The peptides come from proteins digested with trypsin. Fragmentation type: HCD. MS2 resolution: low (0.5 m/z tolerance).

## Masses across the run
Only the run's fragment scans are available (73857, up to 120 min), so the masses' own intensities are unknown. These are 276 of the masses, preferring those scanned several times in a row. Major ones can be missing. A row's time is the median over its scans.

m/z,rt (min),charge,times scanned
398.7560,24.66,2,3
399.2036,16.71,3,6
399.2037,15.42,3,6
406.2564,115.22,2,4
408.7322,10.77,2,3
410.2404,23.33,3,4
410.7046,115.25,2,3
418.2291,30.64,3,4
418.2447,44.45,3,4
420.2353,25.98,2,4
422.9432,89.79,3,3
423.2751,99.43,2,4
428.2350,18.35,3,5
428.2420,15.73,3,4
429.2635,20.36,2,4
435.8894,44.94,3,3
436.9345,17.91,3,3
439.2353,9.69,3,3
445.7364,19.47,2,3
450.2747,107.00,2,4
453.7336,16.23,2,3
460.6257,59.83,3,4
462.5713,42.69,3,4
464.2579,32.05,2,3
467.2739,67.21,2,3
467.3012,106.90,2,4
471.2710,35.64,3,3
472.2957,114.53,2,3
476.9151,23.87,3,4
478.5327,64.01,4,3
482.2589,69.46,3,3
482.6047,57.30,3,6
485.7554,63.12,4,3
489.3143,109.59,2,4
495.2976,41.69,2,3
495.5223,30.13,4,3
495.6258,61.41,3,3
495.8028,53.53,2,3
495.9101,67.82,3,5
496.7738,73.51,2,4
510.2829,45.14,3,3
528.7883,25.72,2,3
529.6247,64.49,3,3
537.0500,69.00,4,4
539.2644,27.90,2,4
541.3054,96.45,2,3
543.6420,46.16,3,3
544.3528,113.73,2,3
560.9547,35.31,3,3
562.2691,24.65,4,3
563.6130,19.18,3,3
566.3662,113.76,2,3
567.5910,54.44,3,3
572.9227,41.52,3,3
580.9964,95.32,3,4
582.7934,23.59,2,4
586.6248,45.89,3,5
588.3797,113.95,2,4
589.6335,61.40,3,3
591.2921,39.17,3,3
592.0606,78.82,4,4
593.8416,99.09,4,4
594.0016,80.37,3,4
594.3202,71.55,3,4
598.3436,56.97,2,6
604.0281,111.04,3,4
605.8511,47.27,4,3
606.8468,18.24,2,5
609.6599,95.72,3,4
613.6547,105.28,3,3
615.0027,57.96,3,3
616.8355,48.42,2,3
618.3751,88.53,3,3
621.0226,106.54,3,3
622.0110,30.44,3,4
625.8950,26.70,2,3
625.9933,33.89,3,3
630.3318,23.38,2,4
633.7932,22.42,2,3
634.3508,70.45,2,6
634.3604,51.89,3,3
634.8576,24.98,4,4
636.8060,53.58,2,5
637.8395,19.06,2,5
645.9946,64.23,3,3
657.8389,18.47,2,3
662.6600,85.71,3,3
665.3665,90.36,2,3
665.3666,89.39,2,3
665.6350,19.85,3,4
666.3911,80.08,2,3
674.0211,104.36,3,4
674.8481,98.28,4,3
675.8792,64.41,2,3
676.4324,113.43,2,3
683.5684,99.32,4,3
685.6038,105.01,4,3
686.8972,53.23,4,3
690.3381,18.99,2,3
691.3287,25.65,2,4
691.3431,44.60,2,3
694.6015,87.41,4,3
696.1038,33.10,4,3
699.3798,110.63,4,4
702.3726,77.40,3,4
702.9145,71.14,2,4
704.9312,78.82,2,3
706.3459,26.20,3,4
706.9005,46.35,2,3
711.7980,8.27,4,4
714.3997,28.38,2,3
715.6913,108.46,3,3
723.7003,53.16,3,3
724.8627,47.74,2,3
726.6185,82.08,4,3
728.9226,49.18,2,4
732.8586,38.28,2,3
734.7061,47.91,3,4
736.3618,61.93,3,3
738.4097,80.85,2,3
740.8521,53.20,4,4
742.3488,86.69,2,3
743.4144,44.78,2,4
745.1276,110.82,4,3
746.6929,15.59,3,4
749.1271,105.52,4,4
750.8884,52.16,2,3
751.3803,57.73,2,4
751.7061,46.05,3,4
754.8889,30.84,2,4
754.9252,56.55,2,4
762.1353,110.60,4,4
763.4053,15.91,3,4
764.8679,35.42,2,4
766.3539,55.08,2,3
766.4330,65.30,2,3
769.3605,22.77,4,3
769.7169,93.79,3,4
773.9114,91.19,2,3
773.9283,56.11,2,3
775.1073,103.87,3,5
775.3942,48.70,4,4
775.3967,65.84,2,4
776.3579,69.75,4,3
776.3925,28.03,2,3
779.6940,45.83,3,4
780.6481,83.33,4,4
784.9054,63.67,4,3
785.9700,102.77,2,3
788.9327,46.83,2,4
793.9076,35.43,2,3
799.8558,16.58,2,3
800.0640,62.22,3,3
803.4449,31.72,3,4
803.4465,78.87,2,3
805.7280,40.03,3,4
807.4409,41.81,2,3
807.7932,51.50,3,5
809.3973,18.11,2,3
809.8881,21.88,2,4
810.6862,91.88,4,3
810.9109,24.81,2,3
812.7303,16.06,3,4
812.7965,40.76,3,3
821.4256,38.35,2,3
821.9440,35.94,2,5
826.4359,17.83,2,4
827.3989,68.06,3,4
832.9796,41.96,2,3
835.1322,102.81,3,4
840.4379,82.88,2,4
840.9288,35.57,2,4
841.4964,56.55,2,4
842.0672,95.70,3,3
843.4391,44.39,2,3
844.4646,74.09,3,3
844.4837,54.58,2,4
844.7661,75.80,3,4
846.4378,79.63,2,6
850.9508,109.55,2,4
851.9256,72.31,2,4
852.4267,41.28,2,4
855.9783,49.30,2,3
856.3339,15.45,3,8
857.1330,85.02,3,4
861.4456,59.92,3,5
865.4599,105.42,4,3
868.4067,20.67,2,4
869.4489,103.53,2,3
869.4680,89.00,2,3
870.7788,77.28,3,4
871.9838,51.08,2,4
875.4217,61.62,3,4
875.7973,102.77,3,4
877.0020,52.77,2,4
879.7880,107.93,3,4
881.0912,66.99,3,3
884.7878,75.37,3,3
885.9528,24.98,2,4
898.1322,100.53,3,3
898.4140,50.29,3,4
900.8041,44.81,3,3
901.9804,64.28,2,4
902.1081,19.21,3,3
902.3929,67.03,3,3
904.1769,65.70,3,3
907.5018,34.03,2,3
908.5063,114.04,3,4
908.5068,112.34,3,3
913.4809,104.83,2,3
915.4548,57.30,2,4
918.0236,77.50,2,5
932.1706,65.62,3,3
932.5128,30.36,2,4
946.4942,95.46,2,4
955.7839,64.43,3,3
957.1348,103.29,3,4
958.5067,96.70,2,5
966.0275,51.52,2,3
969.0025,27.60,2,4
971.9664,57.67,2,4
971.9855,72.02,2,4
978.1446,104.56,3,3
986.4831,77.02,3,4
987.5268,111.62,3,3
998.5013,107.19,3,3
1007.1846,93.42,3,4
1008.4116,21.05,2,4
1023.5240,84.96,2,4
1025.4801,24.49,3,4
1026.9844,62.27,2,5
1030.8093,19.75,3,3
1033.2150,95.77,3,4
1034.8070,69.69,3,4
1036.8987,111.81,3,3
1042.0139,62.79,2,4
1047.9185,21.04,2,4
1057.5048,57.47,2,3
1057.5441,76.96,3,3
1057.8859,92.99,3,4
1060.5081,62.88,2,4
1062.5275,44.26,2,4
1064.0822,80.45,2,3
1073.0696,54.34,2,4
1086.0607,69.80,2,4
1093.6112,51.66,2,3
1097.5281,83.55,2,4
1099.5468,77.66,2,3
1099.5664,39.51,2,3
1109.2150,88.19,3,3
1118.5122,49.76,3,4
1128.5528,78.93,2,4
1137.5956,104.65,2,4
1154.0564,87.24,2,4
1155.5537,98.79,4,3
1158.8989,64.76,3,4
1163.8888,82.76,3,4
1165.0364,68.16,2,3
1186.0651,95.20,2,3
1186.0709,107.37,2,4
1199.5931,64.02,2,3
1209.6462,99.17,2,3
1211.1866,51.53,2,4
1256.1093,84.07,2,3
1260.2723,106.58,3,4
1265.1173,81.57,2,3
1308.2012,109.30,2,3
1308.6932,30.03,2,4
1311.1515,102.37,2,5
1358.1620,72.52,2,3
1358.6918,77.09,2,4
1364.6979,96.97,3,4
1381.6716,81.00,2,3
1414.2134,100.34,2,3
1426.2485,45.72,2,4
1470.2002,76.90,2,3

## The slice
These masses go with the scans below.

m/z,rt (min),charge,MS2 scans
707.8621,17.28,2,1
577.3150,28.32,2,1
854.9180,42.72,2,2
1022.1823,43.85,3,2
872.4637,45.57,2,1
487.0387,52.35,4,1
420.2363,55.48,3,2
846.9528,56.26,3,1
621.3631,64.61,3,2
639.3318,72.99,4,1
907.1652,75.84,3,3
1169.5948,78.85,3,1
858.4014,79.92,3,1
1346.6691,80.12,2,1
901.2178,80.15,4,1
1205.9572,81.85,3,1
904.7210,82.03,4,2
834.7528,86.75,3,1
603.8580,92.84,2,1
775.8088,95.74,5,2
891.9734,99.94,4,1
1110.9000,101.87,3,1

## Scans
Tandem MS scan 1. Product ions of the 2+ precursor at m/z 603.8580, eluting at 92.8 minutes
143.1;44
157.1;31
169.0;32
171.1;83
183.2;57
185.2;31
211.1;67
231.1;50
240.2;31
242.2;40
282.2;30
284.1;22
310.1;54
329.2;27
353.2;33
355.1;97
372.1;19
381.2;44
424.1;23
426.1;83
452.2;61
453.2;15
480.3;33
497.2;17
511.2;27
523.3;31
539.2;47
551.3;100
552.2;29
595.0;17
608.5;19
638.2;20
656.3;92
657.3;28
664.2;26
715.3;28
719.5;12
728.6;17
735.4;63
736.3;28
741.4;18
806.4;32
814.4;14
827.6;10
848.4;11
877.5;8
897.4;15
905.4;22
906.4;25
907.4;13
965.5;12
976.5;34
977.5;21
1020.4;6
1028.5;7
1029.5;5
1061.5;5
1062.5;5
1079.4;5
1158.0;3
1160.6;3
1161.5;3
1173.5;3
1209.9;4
Candidate: AVAPLVPAADALV
Probability correct: 0.99
Annotation: [(551.3, "b_6"), (656.3, "y_7"), (171.1, "b_2"), (452.2, "b_5"), (231.1, "y_2"), (143.1, "a_2"), (242.2, "b_3"), (976.5, "b_11"), (552.2, "b_6 13C"), (657.3, "y_7 13C"), (284.1, "y_3-H2O"), (905.4, "b_10"), (977.5, "b_11 13C"), (595.0, "precursor-H2O++"), (453.2, "b_5 13C"), (965.5, "y_10"), (719.5, "b_8"), (877.5, "a_10")]

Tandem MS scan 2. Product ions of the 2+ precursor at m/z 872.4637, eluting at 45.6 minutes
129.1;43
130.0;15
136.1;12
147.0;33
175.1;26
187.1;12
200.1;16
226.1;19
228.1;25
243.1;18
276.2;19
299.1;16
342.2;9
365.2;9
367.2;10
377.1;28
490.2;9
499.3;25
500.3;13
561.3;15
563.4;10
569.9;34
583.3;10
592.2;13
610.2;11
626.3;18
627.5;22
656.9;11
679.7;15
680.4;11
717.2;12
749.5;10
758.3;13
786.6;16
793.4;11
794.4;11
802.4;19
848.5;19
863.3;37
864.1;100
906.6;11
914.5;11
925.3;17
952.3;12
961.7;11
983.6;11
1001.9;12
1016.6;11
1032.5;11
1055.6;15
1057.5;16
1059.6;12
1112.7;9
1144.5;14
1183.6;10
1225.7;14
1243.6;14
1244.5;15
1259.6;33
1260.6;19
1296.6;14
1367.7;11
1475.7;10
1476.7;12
Candidate: QAADSERLALQALTEK
Probability correct: 0.98
Annotation: [(129.1, "y_1-H2O"), (863.3, "precursor-H2O++"), (147.0, "y_1"), (377.1, "y_3"), (276.2, "y_2"), (802.4, "y_7"), (243.1, "a_3"), (925.3, "b_9-NH3"), (200.1, "b_2"), (561.3, "y_5"), (1055.6, "b_10"), (758.3, "b_7"), (592.2, "b_11++"), (1367.7, "b_13"), (1183.6, "b_11"), (490.2, "y_4")]

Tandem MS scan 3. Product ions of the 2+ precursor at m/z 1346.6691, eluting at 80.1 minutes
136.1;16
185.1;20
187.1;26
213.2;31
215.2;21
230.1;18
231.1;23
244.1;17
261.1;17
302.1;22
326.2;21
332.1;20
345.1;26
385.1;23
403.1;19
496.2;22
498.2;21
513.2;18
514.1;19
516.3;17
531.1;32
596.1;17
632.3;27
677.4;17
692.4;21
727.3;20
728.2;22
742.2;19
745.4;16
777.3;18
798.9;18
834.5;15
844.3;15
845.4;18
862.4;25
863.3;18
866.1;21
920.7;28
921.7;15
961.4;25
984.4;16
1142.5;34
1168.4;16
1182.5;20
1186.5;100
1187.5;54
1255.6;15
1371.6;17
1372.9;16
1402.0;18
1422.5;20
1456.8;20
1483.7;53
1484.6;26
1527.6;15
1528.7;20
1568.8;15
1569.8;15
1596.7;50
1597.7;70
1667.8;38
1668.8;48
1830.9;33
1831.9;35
Candidate: VLENAEGDRTTPSIIAYTQDGETLV
Probability correct: 0.90
Annotation: [(1186.5, "b_11"), (1187.5, "b_11 13C"), (1483.7, "b_14"), (1596.7, "b_15"), (1668.8, "b_16 13C"), (1667.8, "b_16"), (1831.9, "b_17 13C"), (1830.9, "b_17"), (213.2, "b_2"), (1484.6, "b_14 13C"), (862.4, "y_8"), (231.1, "y_2"), (332.1, "y_3"), (185.1, "a_2"), (845.4, "y_8-NH3"), (798.9, "b_15++"), (136.1, "immonium Y"), (984.4, "b_9"), (1168.4, "b_11-H2O"), (1255.6, "a_12"), (834.5, "b_16++"), (1568.8, "a_15")]

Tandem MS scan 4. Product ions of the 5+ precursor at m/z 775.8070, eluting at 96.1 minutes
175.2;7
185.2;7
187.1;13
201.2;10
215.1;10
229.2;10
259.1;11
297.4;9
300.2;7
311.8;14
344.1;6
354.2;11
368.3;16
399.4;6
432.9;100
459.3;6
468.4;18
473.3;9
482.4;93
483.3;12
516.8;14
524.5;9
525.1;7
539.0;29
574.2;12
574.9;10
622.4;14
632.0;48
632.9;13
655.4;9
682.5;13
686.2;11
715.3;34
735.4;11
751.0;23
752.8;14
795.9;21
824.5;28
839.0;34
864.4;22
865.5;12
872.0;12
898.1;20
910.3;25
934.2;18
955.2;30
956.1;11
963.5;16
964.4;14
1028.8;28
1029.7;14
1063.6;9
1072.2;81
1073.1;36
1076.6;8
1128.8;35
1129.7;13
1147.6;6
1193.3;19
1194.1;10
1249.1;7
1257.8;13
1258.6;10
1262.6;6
Candidate: SGLRHAIEVLADVEEISFNFFHSEDVVRHPVVAR
Probability correct: 0.99
Annotation: [(432.9, "b_8++"), (482.4, "b_9++"), (1072.2, "y_18++"), (632.0, "b_12++"), (1128.8, "y_19++"), (715.3, "y_18+++"), (839.0, "y_21+++"), (955.2, "y_16++"), (539.0, "b_10++"), (1028.8, "y_17++"), (824.5, "y_14++"), (751.0, "y_13++"), (864.4, "b_8"), (795.9, "y_20+++"), (898.1, "y_15++"), (1193.3, "y_20++"), (934.2, "y_24+++"), (963.5, "b_9"), (368.3, "b_7++"), (516.8, "y_9++"), (311.8, "b_6++"), (622.4, "b_6"), (1257.8, "y_21++"), (682.5, "y_12++"), (865.5, "b_8 13C"), (872.0, "y_22+++"), (574.2, "b_11++ or y_10++"), (735.4, "b_7"), (686.2, "y_17+++"), (229.2, "y_2-NH3"), (1076.6, "b_10"), (175.2, "y_1"), (1262.6, "b_12")]

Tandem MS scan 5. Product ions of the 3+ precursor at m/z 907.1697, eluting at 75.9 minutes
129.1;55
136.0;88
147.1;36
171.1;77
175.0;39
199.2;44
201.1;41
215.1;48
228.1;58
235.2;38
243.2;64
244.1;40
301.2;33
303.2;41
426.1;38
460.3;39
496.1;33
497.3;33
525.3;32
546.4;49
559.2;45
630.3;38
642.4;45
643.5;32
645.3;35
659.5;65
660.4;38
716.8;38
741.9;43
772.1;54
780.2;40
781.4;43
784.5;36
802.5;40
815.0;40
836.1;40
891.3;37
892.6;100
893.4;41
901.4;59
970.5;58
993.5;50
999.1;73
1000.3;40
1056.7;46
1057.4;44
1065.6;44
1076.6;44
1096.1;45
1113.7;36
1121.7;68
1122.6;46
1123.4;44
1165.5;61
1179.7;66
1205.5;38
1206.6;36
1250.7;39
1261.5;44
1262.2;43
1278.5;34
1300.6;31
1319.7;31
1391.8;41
Candidate: VVYDFVNVIQGDATLNQALIKDKR
Probability correct: 0.90
Annotation: [(892.6, "y_16++"), (136.0, "immonium Y"), (171.1, "a_2"), (999.1, "y_18++"), (1179.7, "y_21++"), (659.5, "y_5"), (901.4, "precursor-H2O+++"), (772.1, "y_14++"), (546.4, "y_4"), (1261.5, "y_22++"), (199.2, "b_2"), (303.2, "y_2"), (836.1, "y_15++"), (175.0, "y_1"), (496.1, "y_13+++")]

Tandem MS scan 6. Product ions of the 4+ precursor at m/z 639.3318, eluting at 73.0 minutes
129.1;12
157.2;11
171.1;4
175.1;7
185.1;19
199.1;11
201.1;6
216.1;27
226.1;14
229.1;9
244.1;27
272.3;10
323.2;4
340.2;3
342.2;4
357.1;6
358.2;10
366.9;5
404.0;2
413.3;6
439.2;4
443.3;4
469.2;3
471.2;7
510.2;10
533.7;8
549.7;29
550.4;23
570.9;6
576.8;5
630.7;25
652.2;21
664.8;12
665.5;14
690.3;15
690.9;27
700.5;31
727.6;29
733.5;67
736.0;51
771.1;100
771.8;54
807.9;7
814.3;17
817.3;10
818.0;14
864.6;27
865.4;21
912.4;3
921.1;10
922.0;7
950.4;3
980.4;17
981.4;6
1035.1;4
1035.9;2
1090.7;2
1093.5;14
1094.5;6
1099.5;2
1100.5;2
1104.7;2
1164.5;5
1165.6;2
Candidate: NELEDLLEKAATEPAHRPAFFR
Probability correct: 0.99
Annotation: [(771.1, "y_20+++"), (733.5, "y_19+++"), (736.0, "y_13++"), (700.5, "y_12++"), (549.7, "y_9++"), (244.1, "b_2"), (216.1, "a_2"), (864.6, "y_15++"), (652.2, "y_17+++"), (814.3, "y_21+++"), (226.1, "b_2-H2O"), (664.8, "y_11++ or b_12++"), (157.2, "y_1-H2O"), (921.1, "y_16++"), (175.1, "y_1"), (357.1, "b_3"), (576.8, "y_15+++"), (340.2, "b_3-NH3"), (950.4, "b_17-H2O++")]

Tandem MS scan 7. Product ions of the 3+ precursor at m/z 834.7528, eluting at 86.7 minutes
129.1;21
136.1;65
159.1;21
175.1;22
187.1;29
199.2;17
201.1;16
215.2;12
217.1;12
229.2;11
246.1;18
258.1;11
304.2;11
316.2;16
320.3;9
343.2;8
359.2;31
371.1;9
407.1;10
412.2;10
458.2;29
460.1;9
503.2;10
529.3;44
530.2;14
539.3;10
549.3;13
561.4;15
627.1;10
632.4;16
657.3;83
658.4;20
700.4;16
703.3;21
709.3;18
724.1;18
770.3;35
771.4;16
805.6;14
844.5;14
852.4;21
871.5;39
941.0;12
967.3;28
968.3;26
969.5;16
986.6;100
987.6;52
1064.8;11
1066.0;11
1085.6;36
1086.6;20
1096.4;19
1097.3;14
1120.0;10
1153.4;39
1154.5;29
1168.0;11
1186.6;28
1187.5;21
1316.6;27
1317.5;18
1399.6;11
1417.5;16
Candidate: FRAWYQDEGYTVDTIQAVLAR
Probability correct: 0.99
Annotation: [(986.6, "y_9"), (657.3, "y_6"), (136.1, "immonium Y"), (529.3, "y_5"), (1153.4, "b_9"), (871.5, "y_8"), (1085.6, "y_10"), (770.3, "y_7"), (359.2, "y_3"), (458.2, "y_4"), (1154.5, "b_9 13C"), (1186.6, "y_11"), (967.3, "b_7"), (1316.6, "b_10"), (175.1, "y_1"), (1187.5, "y_11 13C"), (159.1, "immonium W"), (852.4, "b_6"), (1086.6, "y_10 13C"), (658.4, "y_6 13C"), (1096.4, "b_8"), (709.3, "b_11++"), (1317.5, "b_10 13C"), (246.1, "y_2"), (771.4, "y_7 13C"), (1417.5, "b_11"), (700.4, "b_11-H2O++"), (561.4, "b_4"), (1097.3, "b_8 13C"), (530.2, "y_5 13C"), (1064.8, "y_18++"), (304.2, "b_2"), (1120.0, "b_19-H2O++")]

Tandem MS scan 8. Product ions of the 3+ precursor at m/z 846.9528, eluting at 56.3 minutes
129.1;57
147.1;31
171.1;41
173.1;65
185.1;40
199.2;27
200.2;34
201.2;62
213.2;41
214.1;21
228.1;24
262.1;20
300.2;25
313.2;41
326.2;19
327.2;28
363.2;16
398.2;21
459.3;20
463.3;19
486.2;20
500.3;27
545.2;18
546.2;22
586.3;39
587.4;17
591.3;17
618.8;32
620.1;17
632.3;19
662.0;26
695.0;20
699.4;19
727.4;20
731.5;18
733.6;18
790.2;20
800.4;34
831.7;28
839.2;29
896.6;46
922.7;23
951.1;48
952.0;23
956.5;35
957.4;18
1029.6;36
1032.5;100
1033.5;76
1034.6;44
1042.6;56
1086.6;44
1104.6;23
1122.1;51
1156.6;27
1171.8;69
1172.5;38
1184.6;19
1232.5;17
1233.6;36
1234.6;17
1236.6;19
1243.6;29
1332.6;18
Candidate: unknown

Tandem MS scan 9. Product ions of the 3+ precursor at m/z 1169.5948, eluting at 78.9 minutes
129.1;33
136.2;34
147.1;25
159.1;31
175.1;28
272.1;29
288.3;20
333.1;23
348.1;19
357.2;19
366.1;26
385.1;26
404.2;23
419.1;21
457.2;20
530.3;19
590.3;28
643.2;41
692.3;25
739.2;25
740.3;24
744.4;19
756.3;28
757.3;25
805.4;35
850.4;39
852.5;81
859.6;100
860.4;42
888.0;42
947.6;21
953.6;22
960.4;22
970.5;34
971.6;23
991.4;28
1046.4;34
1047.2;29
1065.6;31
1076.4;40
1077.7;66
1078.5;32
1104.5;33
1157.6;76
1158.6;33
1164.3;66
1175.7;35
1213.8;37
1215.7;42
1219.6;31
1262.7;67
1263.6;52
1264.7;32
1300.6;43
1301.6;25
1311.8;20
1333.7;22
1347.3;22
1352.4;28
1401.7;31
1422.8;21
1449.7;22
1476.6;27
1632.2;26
Candidate: TRAYAEIWLDQEKVATTDEEPILGQTYLPR
Probability correct: 0.99
Annotation: [(852.5, "b_14++"), (1157.6, "y_10"), (888.0, "b_15++"), (805.4, "b_7"), (1175.7, "b_20++"), (1046.4, "b_18++"), (136.2, "immonium Y"), (1158.6, "y_10 13C"), (1104.5, "b_9"), (1219.6, "b_10"), (159.1, "immonium W"), (272.1, "y_2"), (175.1, "y_1"), (991.4, "b_8"), (1476.6, "b_12"), (385.1, "y_3"), (692.3, "b_6"), (739.2, "b_12++"), (953.6, "b_25+++"), (947.6, "y_8"), (530.3, "y_4-H2O")]

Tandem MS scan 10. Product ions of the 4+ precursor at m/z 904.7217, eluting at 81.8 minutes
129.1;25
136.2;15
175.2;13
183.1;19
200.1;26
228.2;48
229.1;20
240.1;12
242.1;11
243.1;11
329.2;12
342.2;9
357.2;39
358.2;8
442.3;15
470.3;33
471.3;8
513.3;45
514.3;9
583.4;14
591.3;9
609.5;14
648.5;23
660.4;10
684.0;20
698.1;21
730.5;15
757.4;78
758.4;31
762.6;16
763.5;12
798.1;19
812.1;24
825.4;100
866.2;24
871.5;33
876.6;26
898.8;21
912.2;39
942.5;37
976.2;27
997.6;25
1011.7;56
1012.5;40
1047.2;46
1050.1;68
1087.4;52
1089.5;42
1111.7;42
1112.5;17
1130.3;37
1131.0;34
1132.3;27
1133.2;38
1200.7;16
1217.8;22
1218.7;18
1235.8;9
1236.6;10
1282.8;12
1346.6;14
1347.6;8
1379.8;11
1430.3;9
Candidate: GAVEIIFKGHQDVEAAQAEYVE(me)KFANPFPAAVR
Probability correct: 0.65
Could also be: GAVEIIFKGHQDVEAAQAE(me)YVEKFANPFPAAVR (0.15); none of these (0.20)
Same sequence; the site is what is uncertain.
Annotation for the first candidate: [(757.4, "y_7"), (1011.7, "y_18++"), (1087.4, "y_29+++"), (228.2, "b_3"), (1047.2, "y_19++"), (513.3, "y_5"), (1111.7, "y_20++"), (1089.5, "y_10"), (912.2, "y_16++"), (357.2, "b_4"), (1130.3, "y_30+++"), (942.5, "y_9"), (470.3, "b_5"), (871.5, "y_8"), (758.4, "y_7 13C"), (976.2, "y_17++"), (876.6, "y_15++"), (200.1, "a_3"), (129.1, "b_2"), (997.6, "b_19++"), (812.1, "y_14++"), (648.5, "b_12++"), (1217.8, "y_11"), (698.1, "b_13++"), (798.1, "b_15++"), (762.6, "b_14++"), (136.2, "immonium Y"), (730.5, "b_7 or y_13++"), (442.3, "a_5"), (583.4, "b_6"), (609.5, "y_11++"), (175.2, "y_1"), (329.2, "a_4"), (1282.8, "y_23++"), (1379.8, "y_25++"), (660.4, "y_6"), (514.3, "y_5 13C"), (1430.3, "b_26++"), (358.2, "b_4 13C"), (471.3, "b_5 13C")]

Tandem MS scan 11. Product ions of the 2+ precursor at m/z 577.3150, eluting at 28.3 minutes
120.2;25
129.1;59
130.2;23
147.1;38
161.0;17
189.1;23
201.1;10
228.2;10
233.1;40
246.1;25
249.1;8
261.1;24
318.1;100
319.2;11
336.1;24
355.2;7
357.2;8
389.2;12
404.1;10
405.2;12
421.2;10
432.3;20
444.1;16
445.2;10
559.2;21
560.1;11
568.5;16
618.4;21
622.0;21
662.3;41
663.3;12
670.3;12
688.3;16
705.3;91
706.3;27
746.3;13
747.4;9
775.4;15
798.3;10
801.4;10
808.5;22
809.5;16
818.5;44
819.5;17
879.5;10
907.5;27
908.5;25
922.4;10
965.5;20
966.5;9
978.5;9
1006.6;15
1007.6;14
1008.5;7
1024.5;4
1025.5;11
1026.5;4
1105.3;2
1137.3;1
Candidate: KLHTDDTPVK
Probability correct: 0.80
Could also be: none of these (0.20)
Annotation: [(129.1, "y_1-H2O"), (147.1, "y_1"), (246.1, "y_2"), (559.2, "y_5"), (568.5, "precursor-H2O++"), (444.1, "y_4"), (775.4, "y_7"), (1025.5, "y_9"), (228.2, "y_2-H2O"), (1026.5, "y_9 13C")]

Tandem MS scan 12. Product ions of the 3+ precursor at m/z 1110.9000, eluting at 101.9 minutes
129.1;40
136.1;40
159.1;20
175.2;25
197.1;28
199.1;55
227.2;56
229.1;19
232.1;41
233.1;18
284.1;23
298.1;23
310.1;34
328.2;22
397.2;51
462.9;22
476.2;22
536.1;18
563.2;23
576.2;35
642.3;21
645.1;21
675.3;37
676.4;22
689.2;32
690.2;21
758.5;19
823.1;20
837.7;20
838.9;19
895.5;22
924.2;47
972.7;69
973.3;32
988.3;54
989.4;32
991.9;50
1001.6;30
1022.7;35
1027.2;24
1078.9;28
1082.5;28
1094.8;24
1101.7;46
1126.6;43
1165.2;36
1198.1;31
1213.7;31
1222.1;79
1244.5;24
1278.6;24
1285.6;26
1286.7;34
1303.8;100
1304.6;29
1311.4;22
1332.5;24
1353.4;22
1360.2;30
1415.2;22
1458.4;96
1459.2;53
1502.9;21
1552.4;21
Candidate: LLTSPVLYNGNLVVGDSEGYLHWINVEDGR isolated at M+1
Probability correct: 0.90
Annotation: [(1303.8, "y_23++"), (1458.4, "y_26++ or y_12"), (1222.1, "y_22++"), (972.7, "y_26+++"), (227.2, "b_2"), (199.1, "a_2"), (988.3, "y_8"), (397.2, "b_4-H2O"), (924.2, "y_16++"), (232.1, "y_2"), (136.1, "immonium Y"), (1165.2, "y_21++"), (1022.7, "y_18++"), (310.1, "b_3-H2O"), (689.2, "y_6"), (989.4, "y_8 13C"), (973.3, "y_17++"), (1360.2, "y_24++"), (1001.6, "b_9 or y_27+++"), (1285.6, "b_12"), (175.2, "y_1"), (563.2, "y_9++"), (328.2, "b_3"), (476.2, "y_4"), (895.5, "y_15++"), (1552.4, "y_28++"), (159.1, "immonium W")]

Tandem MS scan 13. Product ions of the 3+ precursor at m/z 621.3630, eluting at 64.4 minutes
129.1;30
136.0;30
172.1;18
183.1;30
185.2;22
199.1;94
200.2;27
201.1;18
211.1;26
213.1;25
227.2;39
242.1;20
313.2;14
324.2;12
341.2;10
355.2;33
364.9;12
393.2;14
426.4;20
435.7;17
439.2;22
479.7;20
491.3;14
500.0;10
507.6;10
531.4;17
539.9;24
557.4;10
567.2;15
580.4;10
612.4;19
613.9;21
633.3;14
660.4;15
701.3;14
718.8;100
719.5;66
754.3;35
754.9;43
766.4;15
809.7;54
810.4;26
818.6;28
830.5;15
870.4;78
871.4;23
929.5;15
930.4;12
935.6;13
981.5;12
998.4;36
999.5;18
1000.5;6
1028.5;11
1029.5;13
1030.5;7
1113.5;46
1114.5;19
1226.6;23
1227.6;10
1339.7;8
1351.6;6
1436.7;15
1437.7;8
Candidate: LLQAPLIDQPLELRDK
Probability correct: 0.99
Annotation: [(718.8, "y_12++"), (199.1, "a_2"), (870.4, "y_7"), (1113.5, "y_9"), (754.9, "y_13++"), (227.2, "b_2"), (998.4, "y_8"), (355.2, "b_3"), (129.1, "y_1-H2O"), (818.6, "y_14++"), (1226.6, "y_10"), (871.4, "y_7 13C"), (613.9, "y_10++"), (479.7, "y_12+++"), (1114.5, "y_9 13C"), (999.5, "y_8 13C"), (531.4, "y_4"), (435.7, "y_7++"), (1436.7, "y_12"), (660.4, "y_5"), (981.5, "y_8-NH3"), (557.4, "y_9++"), (500.0, "y_8++"), (1227.6, "y_10 13C"), (1437.7, "y_12 13C"), (1339.7, "y_11")]

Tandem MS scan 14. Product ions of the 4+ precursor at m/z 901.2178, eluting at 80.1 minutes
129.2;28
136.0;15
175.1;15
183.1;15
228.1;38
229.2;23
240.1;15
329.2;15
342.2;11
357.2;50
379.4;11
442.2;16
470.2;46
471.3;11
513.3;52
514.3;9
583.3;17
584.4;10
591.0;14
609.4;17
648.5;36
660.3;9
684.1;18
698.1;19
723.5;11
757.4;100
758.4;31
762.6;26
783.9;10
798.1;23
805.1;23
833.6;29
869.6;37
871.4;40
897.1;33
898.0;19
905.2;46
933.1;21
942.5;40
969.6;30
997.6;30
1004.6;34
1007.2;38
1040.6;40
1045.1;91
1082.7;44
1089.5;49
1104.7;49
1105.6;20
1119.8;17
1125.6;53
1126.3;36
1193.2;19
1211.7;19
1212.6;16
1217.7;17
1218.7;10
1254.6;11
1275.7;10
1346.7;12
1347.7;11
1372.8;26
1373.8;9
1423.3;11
Candidate: GAVEIIFKGHQDVEAAQAEYVEKFANPFPAAVR
Probability correct: 0.99
Annotation: [(757.4, "y_7"), (1045.1, "y_28+++"), (1125.6, "y_30+++"), (513.3, "y_5"), (357.2, "b_4"), (1104.7, "y_20++"), (1089.5, "y_10"), (470.2, "b_5"), (905.2, "y_16++"), (1082.7, "y_29+++"), (942.5, "y_9"), (871.4, "y_8"), (228.1, "b_3"), (1007.2, "y_27+++"), (869.6, "y_15++"), (648.5, "b_12++"), (1004.6, "y_18++"), (758.4, "y_7 13C"), (997.6, "b_19++"), (833.6, "b_16++"), (129.2, "b_2"), (1372.8, "y_25++"), (762.6, "b_14++"), (805.1, "y_14++"), (798.1, "b_15++"), (933.1, "b_18++"), (1211.7, "y_22++"), (698.1, "b_13++"), (1193.2, "b_22++"), (1119.8, "b_21-H2O++ or y_30-H2O+++"), (609.4, "y_11++"), (583.3, "b_6"), (1217.7, "y_11"), (175.1, "y_1"), (136.0, "immonium Y"), (329.2, "a_4"), (591.0, "b_11++"), (1346.7, "y_12"), (379.4, "y_7++"), (471.3, "b_5 13C"), (1423.3, "b_26++"), (1347.7, "y_12 13C"), (723.5, "y_13++"), (1218.7, "y_11 13C"), (1275.7, "y_23++"), (514.3, "y_5 13C"), (660.3, "y_6")]

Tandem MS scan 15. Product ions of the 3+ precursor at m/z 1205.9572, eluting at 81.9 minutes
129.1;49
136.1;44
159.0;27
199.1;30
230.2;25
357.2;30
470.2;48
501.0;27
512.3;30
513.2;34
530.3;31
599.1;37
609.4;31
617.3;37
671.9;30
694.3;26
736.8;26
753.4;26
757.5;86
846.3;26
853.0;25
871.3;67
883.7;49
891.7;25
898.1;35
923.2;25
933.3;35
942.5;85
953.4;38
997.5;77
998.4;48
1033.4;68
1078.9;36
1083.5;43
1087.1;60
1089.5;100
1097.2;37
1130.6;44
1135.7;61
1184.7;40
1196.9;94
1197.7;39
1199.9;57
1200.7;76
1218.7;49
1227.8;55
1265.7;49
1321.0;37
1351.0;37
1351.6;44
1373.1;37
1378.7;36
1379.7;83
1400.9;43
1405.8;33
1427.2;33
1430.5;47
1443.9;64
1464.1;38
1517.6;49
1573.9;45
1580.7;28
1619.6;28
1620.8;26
Against scan 14, the neutral mass is about 14.01 Da heavier. Recurring here: scan 14's b_18++, b_19++, y_5, y_7, y_8, y_9, y_10 and y_11++. Shifted by that mass, divided by the ion's charge: that scan's b_26++ to 1430.5, y_22++ to 1218.7, y_25++ to 1379.7, y_30+++ to 1130.6.
Candidate: GAVEIIFKGHQDVEAAQAEYVE(me)KFANPFPAAVR
Probability correct: 0.65
Could also be: GAVEIIFKGHQD(me)VEAAQAEYVEKFANPFPAAVR (0.10); GAVEIIFKGHQDVEAAQAE(me)YVEKFANPFPAAVR (0.05); none of these (0.20)
Same sequence; the site is what is uncertain.
Annotation for the first candidate: [(1089.5, "y_10"), (757.5, "y_7"), (942.5, "y_9"), (1379.7, "y_25++"), (997.5, "b_19++"), (871.3, "y_8"), (1443.9, "y_26++"), (129.1, "b_2"), (1218.7, "y_22++"), (1517.6, "y_27++"), (470.2, "b_5"), (1430.5, "b_26++"), (1573.9, "y_28++"), (1351.6, "y_24++"), (1130.6, "y_30+++"), (136.1, "immonium Y"), (1373.1, "b_25++"), (1078.9, "b_20++"), (933.3, "b_18++"), (513.2, "y_5"), (609.4, "y_11++"), (357.2, "b_4"), (671.9, "y_12-H2O++")]

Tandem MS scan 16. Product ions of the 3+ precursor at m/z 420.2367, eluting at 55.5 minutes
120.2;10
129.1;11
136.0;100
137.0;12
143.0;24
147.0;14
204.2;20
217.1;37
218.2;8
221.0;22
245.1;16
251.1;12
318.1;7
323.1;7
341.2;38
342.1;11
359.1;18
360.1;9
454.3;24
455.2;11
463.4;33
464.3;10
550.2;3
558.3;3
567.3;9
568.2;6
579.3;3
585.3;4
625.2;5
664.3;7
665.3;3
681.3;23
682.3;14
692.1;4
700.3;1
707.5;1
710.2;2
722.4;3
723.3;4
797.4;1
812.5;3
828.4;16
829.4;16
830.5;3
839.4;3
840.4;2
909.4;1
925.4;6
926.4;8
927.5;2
Candidate: YGLPFNILHGK
Probability correct: 0.99
Annotation: [(136.0, "immonium Y"), (341.2, "y_3"), (463.4, "y_8++"), (454.3, "y_4"), (681.3, "y_6"), (221.0, "b_2"), (204.2, "y_2"), (828.4, "y_7"), (147.0, "y_1"), (129.1, "y_1-H2O"), (120.2, "immonium F"), (567.3, "y_5"), (323.1, "y_3-H2O"), (925.4, "y_8")]

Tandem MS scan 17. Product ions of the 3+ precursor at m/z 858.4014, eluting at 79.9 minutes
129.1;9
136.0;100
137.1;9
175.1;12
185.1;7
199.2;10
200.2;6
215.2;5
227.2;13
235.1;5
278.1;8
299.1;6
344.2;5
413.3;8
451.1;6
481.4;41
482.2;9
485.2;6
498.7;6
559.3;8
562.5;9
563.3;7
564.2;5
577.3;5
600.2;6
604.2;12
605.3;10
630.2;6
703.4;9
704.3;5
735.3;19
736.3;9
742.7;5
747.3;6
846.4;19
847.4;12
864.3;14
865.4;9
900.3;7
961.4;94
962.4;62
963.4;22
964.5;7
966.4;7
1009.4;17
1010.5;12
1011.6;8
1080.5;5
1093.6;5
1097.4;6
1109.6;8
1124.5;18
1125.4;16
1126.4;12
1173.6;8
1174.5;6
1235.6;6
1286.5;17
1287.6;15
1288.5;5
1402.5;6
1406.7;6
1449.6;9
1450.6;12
Candidate: KENIDFVYYGGYYPEMGQMLR
Probability correct: 0.99
Annotation: [(136.0, "immonium Y"), (961.4, "y_8"), (962.4, "y_8 13C"), (481.4, "y_8++"), (735.3, "y_6"), (846.4, "b_7 or y_7-H2O"), (1124.5, "y_9"), (1286.5, "b_11"), (1009.4, "b_8"), (864.3, "y_7"), (175.1, "y_1"), (1010.5, "b_8 13C"), (604.2, "y_5"), (865.4, "y_7 13C"), (736.3, "y_6 13C"), (1449.6, "b_12"), (485.2, "b_4"), (747.3, "b_6"), (600.2, "b_5"), (344.2, "a_3")]

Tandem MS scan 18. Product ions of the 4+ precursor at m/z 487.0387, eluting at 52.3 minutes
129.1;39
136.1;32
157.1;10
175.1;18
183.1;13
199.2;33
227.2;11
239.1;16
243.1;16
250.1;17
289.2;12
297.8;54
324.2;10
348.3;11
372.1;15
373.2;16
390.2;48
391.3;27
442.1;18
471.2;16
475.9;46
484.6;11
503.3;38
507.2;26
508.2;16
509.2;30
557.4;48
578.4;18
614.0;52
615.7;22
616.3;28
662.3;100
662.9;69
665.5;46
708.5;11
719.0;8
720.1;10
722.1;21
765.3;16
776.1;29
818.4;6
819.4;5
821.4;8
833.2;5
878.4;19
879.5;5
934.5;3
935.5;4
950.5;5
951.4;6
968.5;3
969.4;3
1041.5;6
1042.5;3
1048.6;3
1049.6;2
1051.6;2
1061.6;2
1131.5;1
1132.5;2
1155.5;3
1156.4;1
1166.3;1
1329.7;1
Candidate: GVTHNIPLLREVIINTR
Probability correct: 0.99
Annotation: [(662.3, "y_11++"), (614.0, "y_10++"), (557.4, "y_9++"), (390.2, "y_3"), (665.5, "b_12++"), (129.1, "a_2"), (503.3, "y_4"), (509.2, "b_5"), (776.1, "y_13++"), (616.3, "y_5"), (615.7, "b_11++"), (722.1, "b_13++"), (175.1, "y_1"), (442.1, "y_11+++"), (373.2, "y_3-NH3"), (372.1, "y_3-H2O or y_9+++"), (157.1, "b_2"), (719.0, "y_12++"), (935.5, "y_16-H2O++"), (1329.7, "b_12")]

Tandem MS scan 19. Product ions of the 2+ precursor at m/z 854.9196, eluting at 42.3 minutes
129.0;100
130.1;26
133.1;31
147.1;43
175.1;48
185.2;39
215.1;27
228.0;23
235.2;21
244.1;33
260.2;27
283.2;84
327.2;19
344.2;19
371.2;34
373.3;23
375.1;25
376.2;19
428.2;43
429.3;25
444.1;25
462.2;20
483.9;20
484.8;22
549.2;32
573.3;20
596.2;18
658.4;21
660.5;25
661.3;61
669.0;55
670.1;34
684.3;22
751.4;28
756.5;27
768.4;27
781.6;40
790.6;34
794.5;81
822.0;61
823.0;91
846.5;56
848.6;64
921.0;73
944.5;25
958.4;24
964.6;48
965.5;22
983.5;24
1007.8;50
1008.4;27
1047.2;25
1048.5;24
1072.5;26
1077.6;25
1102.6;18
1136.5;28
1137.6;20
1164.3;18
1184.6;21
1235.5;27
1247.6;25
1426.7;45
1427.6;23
Candidate: ENERFLGDSAAGMAIK
Probability correct: 0.99
Annotation: [(129.0, "y_1-H2O"), (661.3, "y_7"), (669.0, "y_13++"), (147.1, "y_1"), (790.6, "y_15++"), (244.1, "b_2"), (260.2, "y_2"), (1247.6, "b_12"), (944.5, "b_8-NH3"), (444.1, "y_4-H2O"), (375.1, "y_8++"), (1048.5, "b_9"), (373.3, "b_3"), (658.4, "b_5-H2O"), (573.3, "y_6-NH3"), (462.2, "y_4")]

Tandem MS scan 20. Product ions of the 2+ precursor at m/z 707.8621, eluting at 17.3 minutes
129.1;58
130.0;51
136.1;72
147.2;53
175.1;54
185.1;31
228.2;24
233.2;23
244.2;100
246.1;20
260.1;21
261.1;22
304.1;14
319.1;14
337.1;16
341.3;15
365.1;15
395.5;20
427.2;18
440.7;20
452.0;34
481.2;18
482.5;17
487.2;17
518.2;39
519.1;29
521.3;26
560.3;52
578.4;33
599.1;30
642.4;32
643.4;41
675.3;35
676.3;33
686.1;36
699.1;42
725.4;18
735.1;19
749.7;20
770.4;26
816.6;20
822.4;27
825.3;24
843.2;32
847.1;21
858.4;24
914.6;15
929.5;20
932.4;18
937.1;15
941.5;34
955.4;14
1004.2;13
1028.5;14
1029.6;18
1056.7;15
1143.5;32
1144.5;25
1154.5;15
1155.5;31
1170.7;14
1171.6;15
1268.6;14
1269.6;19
Candidate: none found

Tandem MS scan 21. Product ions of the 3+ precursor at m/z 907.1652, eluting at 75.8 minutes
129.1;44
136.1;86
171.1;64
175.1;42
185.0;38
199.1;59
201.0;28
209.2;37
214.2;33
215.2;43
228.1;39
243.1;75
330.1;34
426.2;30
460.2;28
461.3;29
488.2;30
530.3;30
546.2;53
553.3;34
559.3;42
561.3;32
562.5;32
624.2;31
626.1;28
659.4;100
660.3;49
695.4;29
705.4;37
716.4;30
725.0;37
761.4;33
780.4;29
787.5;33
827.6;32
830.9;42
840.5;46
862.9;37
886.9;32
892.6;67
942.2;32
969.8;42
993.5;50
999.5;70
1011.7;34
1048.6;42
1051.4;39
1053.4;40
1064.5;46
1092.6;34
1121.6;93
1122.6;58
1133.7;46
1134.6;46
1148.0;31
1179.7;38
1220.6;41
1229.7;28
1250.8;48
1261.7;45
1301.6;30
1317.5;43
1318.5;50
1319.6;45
The same precursor as scan 5 and at about the same time. Recurring here: that scan's b_2, y_1, y_4, y_5, y_16++, y_18++ and y_21++.
Candidate: VVYDFVNVIQGDATLNQALIKDKR
Probability correct: 0.90
Annotation: [(659.4, "y_5"), (136.1, "immonium Y"), (999.5, "y_18++"), (892.6, "y_16++"), (171.1, "a_2"), (199.1, "b_2"), (546.2, "y_4"), (660.3, "y_5 13C"), (1048.6, "y_19++"), (175.1, "y_1"), (1179.7, "y_21++"), (761.4, "b_14++"), (942.2, "y_17++"), (624.2, "b_5"), (1301.6, "y_23-H2O++"), (695.4, "a_6")]

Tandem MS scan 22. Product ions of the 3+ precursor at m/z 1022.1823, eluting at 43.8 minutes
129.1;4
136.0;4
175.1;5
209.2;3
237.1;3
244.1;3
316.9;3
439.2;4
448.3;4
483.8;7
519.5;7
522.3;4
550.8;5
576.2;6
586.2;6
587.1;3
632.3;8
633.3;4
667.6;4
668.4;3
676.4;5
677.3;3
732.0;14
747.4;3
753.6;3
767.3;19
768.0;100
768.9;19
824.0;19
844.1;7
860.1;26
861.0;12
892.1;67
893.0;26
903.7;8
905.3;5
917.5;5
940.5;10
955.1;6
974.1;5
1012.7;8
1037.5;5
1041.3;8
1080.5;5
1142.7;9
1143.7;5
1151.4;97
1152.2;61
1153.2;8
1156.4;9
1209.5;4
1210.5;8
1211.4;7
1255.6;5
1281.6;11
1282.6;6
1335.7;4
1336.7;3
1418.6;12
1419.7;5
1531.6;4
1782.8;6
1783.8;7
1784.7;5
Candidate: HRIVGIHTEGAYQAIYVDTPGLHMEEK
Probability correct: 0.90
Annotation: [(824.0, "b_15++"), (767.3, "b_14++"), (732.0, "b_13++"), (1418.6, "y_12"), (940.5, "y_8"), (1156.4, "y_10"), (1041.3, "y_9"), (1012.7, "b_18++"), (955.1, "b_17++"), (586.2, "b_11++"), (905.3, "b_16++"), (1255.6, "y_11"), (1419.7, "y_12 13C"), (676.4, "b_6"), (550.8, "b_10++"), (129.1, "y_1-H2O"), (522.3, "b_9++"), (1531.6, "y_13"), (136.0, "immonium Y")]

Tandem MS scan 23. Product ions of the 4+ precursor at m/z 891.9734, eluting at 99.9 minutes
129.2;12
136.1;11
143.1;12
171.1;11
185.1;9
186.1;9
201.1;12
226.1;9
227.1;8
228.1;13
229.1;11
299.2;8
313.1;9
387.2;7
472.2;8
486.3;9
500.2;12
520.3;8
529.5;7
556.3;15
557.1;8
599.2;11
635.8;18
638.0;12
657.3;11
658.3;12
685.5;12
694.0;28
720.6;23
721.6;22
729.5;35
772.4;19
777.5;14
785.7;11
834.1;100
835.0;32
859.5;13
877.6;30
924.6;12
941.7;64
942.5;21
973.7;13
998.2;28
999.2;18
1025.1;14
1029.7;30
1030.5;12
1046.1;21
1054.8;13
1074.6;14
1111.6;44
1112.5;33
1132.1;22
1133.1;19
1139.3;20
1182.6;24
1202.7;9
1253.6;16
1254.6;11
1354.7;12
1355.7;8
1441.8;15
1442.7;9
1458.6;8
Candidate: LGTEVVSDKDGTIAALLGASPGASTAAPIMLHLMEK
Probability correct: 0.99
Annotation: [(834.1, "y_16++"), (941.7, "y_19++"), (1111.6, "y_9"), (729.5, "b_15++"), (1112.5, "y_9 13C"), (877.6, "y_17++"), (998.2, "y_20++"), (694.0, "b_14++"), (1182.6, "y_10"), (1253.6, "y_11"), (556.3, "y_9++"), (1441.8, "y_13"), (1054.8, "y_21++"), (1354.7, "y_12"), (658.3, "b_13++ or a_7"), (129.2, "y_1-H2O"), (143.1, "a_2"), (500.2, "b_5"), (785.7, "y_15++ or b_16++"), (1254.6, "y_11 13C"), (599.2, "b_6"), (171.1, "b_2"), (657.3, "y_5"), (1202.7, "b_12"), (1442.7, "y_13 13C"), (1355.7, "y_12 13C"), (472.2, "a_5"), (520.3, "y_4")]

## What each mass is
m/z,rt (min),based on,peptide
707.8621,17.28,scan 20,unknown
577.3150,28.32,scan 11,KLHTDDTPVK (uncertain)
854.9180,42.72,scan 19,ENERFLGDSAAGMAIK
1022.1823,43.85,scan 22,HRIVGIHTEGAYQAIYVDTPGLHMEEK
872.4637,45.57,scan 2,QAADSERLALQALTEK
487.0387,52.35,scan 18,GVTHNIPLLREVIINTR
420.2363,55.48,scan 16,YGLPFNILHGK
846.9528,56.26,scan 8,unknown
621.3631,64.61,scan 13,LLQAPLIDQPLELRDK
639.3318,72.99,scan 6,NELEDLLEKAATEPAHRPAFFR
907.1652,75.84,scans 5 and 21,VVYDFVNVIQGDATLNQALIKDKR
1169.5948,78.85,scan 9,TRAYAEIWLDQEKVATTDEEPILGQTYLPR
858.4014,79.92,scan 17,KENIDFVYYGGYYPEMGQMLR
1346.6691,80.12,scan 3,VLENAEGDRTTPSIIAYTQDGETLV
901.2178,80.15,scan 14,GAVEIIFKGHQDVEAAQAEYVEKFANPFPAAVR
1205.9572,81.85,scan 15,GAVEIIFKGHQDVEAAQAEYVE(me)KFANPFPAAVR (uncertain)
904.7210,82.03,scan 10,GAVEIIFKGHQDVEAAQAEYVE(me)KFANPFPAAVR (uncertain)
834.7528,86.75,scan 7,FRAWYQDEGYTVDTIQAVLAR
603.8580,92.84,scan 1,AVAPLVPAADALV
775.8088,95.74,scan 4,SGLRHAIEVLADVEEISFNFFHSEDVVRHPVVAR
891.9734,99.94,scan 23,LGTEVVSDKDGTIAALLGASPGASTAAPIMLHLMEK
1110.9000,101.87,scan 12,LLTSPVLYNGNLVVGDSEGYLHWINVEDGR isolated at M+1